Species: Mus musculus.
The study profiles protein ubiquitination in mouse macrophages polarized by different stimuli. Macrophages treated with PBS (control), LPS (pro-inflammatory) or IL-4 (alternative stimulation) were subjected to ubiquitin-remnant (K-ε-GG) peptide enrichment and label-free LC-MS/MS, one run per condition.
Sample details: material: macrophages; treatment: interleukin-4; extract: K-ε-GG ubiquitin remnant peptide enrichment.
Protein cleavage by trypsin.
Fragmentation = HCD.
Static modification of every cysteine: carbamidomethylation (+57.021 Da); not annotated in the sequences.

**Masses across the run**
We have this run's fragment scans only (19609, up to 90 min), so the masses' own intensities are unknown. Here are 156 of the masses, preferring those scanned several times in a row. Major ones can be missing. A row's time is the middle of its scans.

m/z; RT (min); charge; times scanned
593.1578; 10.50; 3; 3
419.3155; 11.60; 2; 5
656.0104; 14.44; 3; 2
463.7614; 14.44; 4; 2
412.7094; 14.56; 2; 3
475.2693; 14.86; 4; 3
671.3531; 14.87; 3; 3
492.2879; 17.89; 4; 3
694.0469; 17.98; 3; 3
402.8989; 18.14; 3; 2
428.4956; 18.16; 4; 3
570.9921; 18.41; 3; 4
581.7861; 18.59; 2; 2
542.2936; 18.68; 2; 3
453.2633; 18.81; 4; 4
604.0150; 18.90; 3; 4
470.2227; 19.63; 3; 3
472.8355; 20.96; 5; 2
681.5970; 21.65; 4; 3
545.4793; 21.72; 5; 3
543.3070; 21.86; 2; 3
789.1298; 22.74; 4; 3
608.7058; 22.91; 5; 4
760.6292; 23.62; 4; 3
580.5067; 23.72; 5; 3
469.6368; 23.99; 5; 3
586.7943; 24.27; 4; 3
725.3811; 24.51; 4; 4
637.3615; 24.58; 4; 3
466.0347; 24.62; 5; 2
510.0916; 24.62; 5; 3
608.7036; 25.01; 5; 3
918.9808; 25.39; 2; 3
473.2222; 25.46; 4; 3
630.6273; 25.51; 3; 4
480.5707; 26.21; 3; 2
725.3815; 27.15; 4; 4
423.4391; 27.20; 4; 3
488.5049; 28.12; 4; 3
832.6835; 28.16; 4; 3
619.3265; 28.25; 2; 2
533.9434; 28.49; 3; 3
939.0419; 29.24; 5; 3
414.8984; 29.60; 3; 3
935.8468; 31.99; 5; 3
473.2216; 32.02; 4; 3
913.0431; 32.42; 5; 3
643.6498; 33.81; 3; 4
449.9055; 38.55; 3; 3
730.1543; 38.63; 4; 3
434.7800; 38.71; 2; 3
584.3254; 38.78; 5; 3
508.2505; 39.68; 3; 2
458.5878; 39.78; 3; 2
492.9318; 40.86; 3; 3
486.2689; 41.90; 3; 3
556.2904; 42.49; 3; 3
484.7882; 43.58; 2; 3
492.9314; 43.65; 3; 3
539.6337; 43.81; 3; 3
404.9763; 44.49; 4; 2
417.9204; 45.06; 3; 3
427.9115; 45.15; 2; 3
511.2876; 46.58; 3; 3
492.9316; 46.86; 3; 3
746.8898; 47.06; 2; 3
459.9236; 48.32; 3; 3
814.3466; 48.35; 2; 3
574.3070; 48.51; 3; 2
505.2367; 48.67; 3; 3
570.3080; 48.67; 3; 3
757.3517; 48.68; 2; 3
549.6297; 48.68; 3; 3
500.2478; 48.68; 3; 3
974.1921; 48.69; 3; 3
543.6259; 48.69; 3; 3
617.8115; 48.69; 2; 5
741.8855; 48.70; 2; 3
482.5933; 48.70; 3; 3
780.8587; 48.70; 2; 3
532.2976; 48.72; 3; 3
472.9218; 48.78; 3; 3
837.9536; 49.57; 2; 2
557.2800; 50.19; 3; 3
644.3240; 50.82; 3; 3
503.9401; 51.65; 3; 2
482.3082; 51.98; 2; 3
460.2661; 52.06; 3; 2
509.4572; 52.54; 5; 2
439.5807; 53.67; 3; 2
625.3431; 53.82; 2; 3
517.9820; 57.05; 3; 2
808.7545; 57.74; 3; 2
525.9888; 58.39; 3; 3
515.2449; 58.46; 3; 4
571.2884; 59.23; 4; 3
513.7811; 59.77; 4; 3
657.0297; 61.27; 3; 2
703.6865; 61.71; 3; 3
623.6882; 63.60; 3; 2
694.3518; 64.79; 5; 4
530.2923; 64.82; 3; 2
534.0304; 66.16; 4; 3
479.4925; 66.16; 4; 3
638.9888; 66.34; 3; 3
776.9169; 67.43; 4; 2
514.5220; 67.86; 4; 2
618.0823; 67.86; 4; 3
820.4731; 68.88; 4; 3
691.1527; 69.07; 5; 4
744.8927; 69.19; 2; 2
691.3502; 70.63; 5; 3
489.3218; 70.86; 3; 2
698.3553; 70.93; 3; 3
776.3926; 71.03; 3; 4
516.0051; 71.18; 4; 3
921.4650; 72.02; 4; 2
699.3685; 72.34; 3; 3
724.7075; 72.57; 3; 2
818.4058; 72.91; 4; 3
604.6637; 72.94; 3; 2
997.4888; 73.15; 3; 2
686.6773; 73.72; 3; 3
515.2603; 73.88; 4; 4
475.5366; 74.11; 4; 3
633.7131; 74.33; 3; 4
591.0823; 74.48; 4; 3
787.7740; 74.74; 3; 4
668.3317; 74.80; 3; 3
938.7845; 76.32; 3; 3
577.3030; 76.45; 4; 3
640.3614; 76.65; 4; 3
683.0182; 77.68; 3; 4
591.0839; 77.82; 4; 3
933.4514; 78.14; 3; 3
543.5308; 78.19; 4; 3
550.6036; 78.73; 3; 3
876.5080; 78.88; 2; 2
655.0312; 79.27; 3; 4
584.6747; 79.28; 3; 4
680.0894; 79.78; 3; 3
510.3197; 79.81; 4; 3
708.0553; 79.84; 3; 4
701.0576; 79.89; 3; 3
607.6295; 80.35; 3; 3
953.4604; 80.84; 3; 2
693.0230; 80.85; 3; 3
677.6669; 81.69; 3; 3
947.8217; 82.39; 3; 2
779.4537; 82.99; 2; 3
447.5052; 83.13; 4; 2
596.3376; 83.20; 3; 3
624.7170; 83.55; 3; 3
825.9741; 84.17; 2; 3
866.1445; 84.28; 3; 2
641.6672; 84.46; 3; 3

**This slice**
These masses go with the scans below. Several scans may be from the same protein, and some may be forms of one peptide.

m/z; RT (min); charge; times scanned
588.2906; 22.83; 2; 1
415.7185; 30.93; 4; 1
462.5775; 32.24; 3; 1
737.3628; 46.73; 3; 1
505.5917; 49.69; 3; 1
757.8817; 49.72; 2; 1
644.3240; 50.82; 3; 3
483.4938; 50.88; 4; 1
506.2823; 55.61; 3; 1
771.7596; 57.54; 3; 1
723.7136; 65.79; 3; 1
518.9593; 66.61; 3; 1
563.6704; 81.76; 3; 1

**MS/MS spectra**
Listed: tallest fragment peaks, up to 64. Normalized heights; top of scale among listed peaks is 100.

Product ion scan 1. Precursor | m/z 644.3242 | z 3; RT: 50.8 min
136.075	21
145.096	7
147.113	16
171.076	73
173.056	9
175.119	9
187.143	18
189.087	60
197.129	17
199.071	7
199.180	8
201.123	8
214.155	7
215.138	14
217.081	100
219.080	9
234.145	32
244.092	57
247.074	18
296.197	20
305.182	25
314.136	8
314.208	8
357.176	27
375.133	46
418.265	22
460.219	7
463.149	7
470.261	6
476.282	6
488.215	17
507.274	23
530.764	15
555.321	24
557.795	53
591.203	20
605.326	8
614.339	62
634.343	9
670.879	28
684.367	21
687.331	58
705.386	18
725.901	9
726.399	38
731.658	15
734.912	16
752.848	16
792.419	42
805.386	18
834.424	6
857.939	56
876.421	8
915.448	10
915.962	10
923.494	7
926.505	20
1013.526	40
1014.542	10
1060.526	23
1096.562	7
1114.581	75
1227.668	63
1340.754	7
Annotation:
y1 147.113
y2 234.145
y3 305.182
y4 418.265
y5 555.321
y6 684.367
y7 926.505
y8 1013.526
y8++ 507.274
y9 1114.581
y9++ 557.795
y10 1227.668
y10++ 614.339
y11 1340.754
y11++ 670.879
y12++ 734.912
y13++ 792.419
y14++ 857.939
y15++ 915.448
b2 217.081
b4 463.149
b5 591.203
y4-NH3++ 201.123
y9-H2O 1096.562
y10-H2O++ 605.326
y12-H2O++ 725.901
y12-NH3++ 726.399
b2-H2O 199.071
b13-NH3++ 805.386
a2 189.087
int IT-CO 187.143
int IT-H2O 197.129
int IT 215.138
int DM-CO 219.080
int DQ 244.092
int DM 247.074
int DQI 357.176
int MDQ 375.133
int DQII 470.261
int MDQI 488.215
Top candidate: TDMDQIITSK[GG]EHLASK 99%
Source protein: Protein Niban 2 (Niban2, Q8R1F1)

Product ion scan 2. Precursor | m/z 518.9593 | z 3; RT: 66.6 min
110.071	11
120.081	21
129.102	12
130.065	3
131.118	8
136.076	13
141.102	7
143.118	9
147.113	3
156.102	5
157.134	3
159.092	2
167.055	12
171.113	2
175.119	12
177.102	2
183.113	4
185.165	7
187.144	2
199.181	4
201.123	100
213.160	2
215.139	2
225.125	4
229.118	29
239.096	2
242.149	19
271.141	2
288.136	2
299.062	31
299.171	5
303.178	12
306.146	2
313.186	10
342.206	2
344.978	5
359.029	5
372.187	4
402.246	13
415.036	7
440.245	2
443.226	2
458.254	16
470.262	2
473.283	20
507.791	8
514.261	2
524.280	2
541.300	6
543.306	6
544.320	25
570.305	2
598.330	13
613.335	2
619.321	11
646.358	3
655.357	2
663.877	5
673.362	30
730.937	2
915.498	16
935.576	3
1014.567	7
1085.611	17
Annotation:
y1 175.119
y2 303.178
y3 402.246
y4 473.283
y5 544.320
y6 673.362
y7 915.498
y7++ 458.254
y8 1014.567
y8++ 507.791
y9 1085.611
y9++ 543.306
y11++ 663.877
b2 229.118
b3 342.206
b4 470.262
b5 541.300
y6-H2O 655.357
y10-H2O++ 598.330
a2 201.123
int AV-CO 143.118
int AV 171.113
int LQ 242.149
int QAV 299.171
int LQA 313.186
int K[GG]E 372.187
int K[GG]EA 443.226
int K[GG]EAA 514.261
Top candidate: DILQAVK[GG]EAAVQR 99%
Source protein: Protein Niban 2 (Niban2, Q8R1F1)

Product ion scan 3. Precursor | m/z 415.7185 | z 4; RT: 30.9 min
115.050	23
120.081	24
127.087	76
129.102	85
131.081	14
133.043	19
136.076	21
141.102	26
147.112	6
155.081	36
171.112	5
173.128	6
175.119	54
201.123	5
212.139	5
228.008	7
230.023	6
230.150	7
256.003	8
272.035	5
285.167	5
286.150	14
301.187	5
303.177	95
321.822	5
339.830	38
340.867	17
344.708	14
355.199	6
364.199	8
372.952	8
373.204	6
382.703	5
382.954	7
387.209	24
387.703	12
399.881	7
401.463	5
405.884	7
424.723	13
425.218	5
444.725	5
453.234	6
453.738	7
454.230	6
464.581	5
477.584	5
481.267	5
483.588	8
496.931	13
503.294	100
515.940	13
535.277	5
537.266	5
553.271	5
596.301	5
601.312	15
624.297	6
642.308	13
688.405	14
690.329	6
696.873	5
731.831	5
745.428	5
Annotation:
y1 175.119
y2 303.177
y4 503.294
y5 745.428
y6++ 453.234
y12++++ 401.463
b2 155.081
b6 642.308
y2-H2O 285.167
y2-NH3 286.150
y6-NH3++ 444.725
b6-H2O 624.297
a2 127.087
int SI-CO 173.128
int SI 201.123
int TK-H2O 212.139
int TK 230.150
C(cam) immonium 133.043
y6++ 13C 453.738
Top candidate: GPTKEELCK[GG]SIQR 99%
Source protein: Protein Niban 2 (Niban2, Q8R1F1)

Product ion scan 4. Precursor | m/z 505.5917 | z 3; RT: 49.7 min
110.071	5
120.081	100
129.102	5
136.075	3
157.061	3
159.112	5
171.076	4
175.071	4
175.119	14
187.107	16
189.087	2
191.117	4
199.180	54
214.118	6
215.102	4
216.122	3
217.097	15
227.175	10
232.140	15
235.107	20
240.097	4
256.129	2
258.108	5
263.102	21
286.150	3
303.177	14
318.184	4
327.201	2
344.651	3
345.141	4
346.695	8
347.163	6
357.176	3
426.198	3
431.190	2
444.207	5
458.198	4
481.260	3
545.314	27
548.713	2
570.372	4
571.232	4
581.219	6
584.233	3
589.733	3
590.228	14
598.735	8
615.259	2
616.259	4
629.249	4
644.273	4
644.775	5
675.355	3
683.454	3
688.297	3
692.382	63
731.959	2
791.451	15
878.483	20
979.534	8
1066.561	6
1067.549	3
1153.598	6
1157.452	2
Annotation:
y1 175.119
y2 303.177
y3 545.314
y4 692.382
y4++ 346.695
y5 791.451
y6 878.483
y7 979.534
y8 1066.561
y9 1153.598
b2 263.102
y2-NH3 286.150
y4-NH3 675.355
y7-H2O++ 481.260
b4-H2O 431.190
a2 235.107
int SS-H2O 157.061
int VS-CO 159.112
int ST-H2O 171.076
int SS 175.071
int VS 187.107
int ST 189.087
int DV 215.102
F immonium 120.081
Top candidate: FDVSSTSVFK[GG]QR 99%
Source protein: Protein Niban 2 (Niban2, Q8R1F1)

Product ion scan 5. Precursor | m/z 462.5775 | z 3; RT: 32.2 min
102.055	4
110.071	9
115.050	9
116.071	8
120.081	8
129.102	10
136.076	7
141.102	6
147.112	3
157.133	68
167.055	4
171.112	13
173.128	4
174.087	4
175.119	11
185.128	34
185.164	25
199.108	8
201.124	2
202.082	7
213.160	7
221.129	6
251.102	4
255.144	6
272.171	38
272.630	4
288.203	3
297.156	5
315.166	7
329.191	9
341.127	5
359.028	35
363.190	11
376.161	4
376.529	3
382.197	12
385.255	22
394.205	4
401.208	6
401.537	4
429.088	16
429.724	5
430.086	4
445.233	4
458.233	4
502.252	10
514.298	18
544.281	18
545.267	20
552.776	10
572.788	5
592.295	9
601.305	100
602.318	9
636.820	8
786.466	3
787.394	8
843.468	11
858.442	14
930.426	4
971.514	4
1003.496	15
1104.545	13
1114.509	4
Annotation:
y1 175.119
y2 272.171
y3 385.255
y4 514.298
y6 843.468
y7 1003.496
y7++ 502.252
y8 1104.545
y8++ 552.776
y9++ 601.305
y10++ 636.820
b2 185.128
y2-NH3 255.144
y9-H2O++ 592.295
a2 157.133
int PT-CO 171.112
int PT 199.108
E immonium 102.055
Top candidate: LAPTCK[GG]SELPR 99%
Source protein: Protein Niban 2 (Niban2, Q8R1F1)

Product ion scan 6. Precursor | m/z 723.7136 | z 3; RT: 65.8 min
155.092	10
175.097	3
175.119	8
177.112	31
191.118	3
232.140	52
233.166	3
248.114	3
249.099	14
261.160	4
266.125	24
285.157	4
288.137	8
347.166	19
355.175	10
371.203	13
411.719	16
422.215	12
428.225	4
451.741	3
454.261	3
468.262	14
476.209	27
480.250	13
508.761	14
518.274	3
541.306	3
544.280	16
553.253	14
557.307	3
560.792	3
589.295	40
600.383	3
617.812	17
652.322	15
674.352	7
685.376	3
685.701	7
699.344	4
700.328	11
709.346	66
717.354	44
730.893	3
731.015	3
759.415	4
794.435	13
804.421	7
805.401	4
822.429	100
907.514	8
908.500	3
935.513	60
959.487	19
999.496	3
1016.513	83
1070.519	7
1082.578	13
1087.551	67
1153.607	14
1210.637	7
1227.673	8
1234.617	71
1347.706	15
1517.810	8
Annotation:
y1 175.119
y5 685.376
y6 822.429
y6++ 411.719
y7 935.513
y7++ 468.262
b10 1234.617
b10++ 617.812
b11 1347.706
b11++ 674.352
y6-H2O 804.421
y6-NH3 805.401
Top candidate: [Gln->pyro-Glu]-QPQNGDLKK[GG]QLHERQPR 25%
Source protein: Phf21b protein (Phf21b, Q6NXL0), if the peptide is right

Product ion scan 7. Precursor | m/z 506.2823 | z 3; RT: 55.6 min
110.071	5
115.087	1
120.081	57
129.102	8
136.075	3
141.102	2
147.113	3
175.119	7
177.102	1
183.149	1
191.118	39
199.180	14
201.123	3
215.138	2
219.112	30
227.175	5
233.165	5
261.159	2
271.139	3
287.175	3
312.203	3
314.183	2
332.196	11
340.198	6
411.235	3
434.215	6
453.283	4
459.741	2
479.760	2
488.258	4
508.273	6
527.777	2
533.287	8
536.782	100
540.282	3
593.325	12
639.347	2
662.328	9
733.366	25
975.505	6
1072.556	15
Annotation:
y1 175.119
y3 434.215
y4 533.287
y5 662.328
y6 733.366
y7 975.505
y7++ 488.258
y8 1072.556
y8++ 536.782
y9++ 593.325
b2 219.112
b3 332.196
y8-H2O++ 527.777
b3-H2O 314.183
a2 191.118
int IL-CO 199.180
int IL 227.175
int FI-CO 233.165
int FI 261.159
int PK[GG]-CO 312.203
int PK[GG] 340.198
int PK[GG]A 411.235
int LPK[GG] 453.283
int PK[GG]AEV 639.347
F immonium 120.081
Top candidate: AFILPK[GG]AEVCVR 99%
Source protein: Protein Niban 2 (Niban2, Q8R1F1)

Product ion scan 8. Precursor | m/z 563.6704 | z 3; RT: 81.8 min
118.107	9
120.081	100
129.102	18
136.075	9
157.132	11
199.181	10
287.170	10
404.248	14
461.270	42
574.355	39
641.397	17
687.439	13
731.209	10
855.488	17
Annotation:
y4 404.248
y5 461.270
y6 574.355
y7 687.439
b5 641.397
b7 855.488
y1-H2O 129.102
F immonium 120.081
Top candidate: VK[GG]SVLVDFLIGSGLK 90%
Source protein: Inositol-3-phosphate synthase 1 (Isyna1, Q9JHU9)

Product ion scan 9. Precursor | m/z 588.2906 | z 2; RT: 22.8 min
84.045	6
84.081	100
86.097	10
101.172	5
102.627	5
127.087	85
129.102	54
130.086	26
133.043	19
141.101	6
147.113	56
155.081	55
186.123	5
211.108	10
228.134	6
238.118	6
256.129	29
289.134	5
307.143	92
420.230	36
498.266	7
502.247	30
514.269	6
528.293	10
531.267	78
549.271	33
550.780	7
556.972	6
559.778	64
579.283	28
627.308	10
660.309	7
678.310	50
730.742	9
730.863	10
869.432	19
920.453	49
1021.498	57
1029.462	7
Annotation:
y1 147.113
y2 307.143
y3 420.230
y4 549.271
y5 678.310
y6 920.453
y7 1021.498
y8++ 559.778
b2 155.081
b3 256.129
b4 498.266
b5 627.308
b7 869.432
b8 1029.462
y1-H2O 129.102
y1-NH3 130.086
y2-H2O 289.134
y5-H2O 660.309
y7-H2O++ 502.247
y8-H2O++ 550.780
b3-H2O 238.118
a2 127.087
a3 228.134
parent-H2O++ 579.283
E-H2O immonium 84.045
K-NH3 immonium 84.081
L/I immonium 86.097
C(cam) immonium 133.043
Top candidate: GPTK[GG]EELCK 99%
Source protein: Protein Niban 2 (Niban2, Q8R1F1)

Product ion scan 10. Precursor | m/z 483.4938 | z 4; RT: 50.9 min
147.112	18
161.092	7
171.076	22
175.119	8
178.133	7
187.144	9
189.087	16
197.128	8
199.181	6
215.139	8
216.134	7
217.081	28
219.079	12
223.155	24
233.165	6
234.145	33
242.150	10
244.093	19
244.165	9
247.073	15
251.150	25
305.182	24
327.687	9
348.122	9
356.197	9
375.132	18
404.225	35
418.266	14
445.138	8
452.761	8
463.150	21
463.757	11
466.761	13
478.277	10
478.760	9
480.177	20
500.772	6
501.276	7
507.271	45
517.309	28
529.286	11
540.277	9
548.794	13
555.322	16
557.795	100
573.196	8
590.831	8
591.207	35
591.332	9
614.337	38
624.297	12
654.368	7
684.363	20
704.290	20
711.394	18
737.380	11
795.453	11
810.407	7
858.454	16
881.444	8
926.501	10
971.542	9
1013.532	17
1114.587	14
Same neutral mass as scan 1, at another charge and at about the same time. Shared peaks include that scan's y5, y6, y7, y8, y8++, y9, y9++ and y10++.
Annotation:
y1 147.112
y2 234.145
y3 305.182
y4 418.266
y5 555.322
y6 684.363
y7 926.501
y7++ 463.757
y8 1013.532
y8++ 507.271
y9 1114.587
y9++ 557.795
y10++ 614.337
b2 217.081
b3 348.122
b4 463.150
b5 591.207
b6 704.290
b10++ 624.297
y2-H2O 216.134
y9-H2O++ 548.794
b4-H2O 445.138
b5-H2O 573.196
a2 189.087
int IT-CO 187.144
int IT-H2O 197.128
int IT 215.139
int DM-CO 219.079
int QI 242.150
int DQ 244.093
int DM 247.073
int MDQ 375.132
Top candidate: TDMDQIITSK[GG]EHLASK 99%
Source protein: Protein Niban 2 (Niban2, Q8R1F1)
Probable second peptide in the scan: HLQVIFGHLAASR, 3+, precursor 483.61. Ions: y1 175.119, b2 251.150, y4 404.225, b4 478.277, y5 517.309, y6 654.368, b7 795.453, y8 858.454, y9 971.542

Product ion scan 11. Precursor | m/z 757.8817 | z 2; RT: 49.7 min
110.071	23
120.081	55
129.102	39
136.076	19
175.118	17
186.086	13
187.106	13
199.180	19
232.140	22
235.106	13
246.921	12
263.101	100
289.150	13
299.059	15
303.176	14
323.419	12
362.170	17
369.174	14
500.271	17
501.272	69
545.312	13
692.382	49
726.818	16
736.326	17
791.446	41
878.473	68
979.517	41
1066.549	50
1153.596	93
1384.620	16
The same neutral mass as scan 4, in a different charge state and at about the same time. The peaks in common include that scan's y2, y3, y4, y5, y6, y7, y8 and y9.
Annotation:
y1 175.118
y2 303.176
y3 545.312
y4 692.382
y5 791.446
y6 878.473
y7 979.517
y8 1066.549
y9 1153.596
b2 263.101
b3 362.170
a2 235.106
int VS 187.106
F immonium 120.081
Top candidate: FDVSSTSVFK[GG]QR 99%
Source protein: Protein Niban 2 (Niban2, Q8R1F1)

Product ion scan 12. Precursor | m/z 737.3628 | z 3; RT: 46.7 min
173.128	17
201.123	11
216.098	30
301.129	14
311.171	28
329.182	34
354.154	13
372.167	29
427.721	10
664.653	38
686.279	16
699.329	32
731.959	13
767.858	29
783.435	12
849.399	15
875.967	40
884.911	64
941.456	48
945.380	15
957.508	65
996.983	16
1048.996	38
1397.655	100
Annotation:
y5 686.279
y7 945.380
y10 1397.655
y10++ 699.329
y11++ 767.858
y12++ 849.399
y13++ 884.911
y14++ 941.456
y16++ 1048.996
b2 201.123
b3 329.182
y15-NH3++ 996.983
b3-H2O 311.171
a2 173.128
int SQ 216.098
int YH 301.129
int AYH 372.167
Top candidate: LSQLAYHPLK[GG]MQSCYEK 99%
Source protein: Protein Niban 2 (Niban2, Q8R1F1)

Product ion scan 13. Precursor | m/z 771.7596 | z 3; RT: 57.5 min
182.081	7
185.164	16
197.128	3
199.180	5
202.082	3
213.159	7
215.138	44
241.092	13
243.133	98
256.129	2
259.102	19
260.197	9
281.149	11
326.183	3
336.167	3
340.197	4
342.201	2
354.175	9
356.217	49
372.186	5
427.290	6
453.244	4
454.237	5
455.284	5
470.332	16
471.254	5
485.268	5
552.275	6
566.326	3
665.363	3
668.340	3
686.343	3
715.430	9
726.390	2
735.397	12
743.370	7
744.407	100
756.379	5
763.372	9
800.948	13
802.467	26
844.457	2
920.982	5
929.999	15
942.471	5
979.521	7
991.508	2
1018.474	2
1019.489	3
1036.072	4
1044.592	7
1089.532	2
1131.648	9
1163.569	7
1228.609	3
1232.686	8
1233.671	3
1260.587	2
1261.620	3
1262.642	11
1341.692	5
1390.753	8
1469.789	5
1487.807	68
Annotation:
y2 260.197
y4 470.332
y7 715.430
y8 802.467
y9 1044.592
y10 1131.648
y10++ 566.326
y11 1232.686
y13 1390.753
y14 1487.807
y14++ 744.407
y15++ 800.948
y16++ 844.457
y18++ 929.999
y19++ 979.521
y20++ 1036.072
b2 243.133
b3 356.217
b4 455.284
y14-H2O 1469.789
y14-H2O++ 735.397
y18-H2O++ 920.982
a2 215.138
a4 427.290
int LV-CO 185.164
int NS 202.082
int LV 213.159
int GNS-H2O 241.092
int PGT 256.129
int GNS 259.102
int ELV 342.201
int GNSL 372.186
int PGTTSK[GG] 686.343
Top candidate: LELVGNSLPGTTSK[GG]SGSTPILK 99%
Source protein: Protein Niban 2 (Niban2, Q8R1F1)

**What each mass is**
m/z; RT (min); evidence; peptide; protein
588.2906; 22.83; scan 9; GPTK[GG]EELCK; Niban2
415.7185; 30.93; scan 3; GPTKEELCK[GG]SIQR; Niban2
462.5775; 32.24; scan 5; LAPTCK[GG]SELPR; Niban2
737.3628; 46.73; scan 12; LSQLAYHPLK[GG]MQSCYEK; Niban2
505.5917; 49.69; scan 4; FDVSSTSVFK[GG]QR; Niban2
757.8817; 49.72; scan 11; FDVSSTSVFK[GG]QR; Niban2
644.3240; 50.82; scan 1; TDMDQIITSK[GG]EHLASK; Niban2
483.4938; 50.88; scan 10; TDMDQIITSK[GG]EHLASK; Niban2
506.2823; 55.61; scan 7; AFILPK[GG]AEVCVR; Niban2
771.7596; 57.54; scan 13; LELVGNSLPGTTSK[GG]SGSTPILK; Niban2
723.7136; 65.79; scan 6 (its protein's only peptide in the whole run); [Gln->pyro-Glu]-QPQNGDLKK[GG]QLHERQPR (only a guess); Phf21b, if the peptide is right (rests on one peptide)
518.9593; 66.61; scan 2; DILQAVK[GG]EAAVQR; Niban2
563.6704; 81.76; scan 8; VK[GG]SVLVDFLIGSGLK; Isyna1

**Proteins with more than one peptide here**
- Scans 1, 2, 3, 4, 5, 7, 9, 10, 11, 12 and 13: 9 peptides of Protein Niban 2 (Niban2, Q8R1F1). These scans cover residues 132-153, 307-322, 325-336, 392-408, 421-432, 459-471, 508-518 and 548-560 of its 749 residues.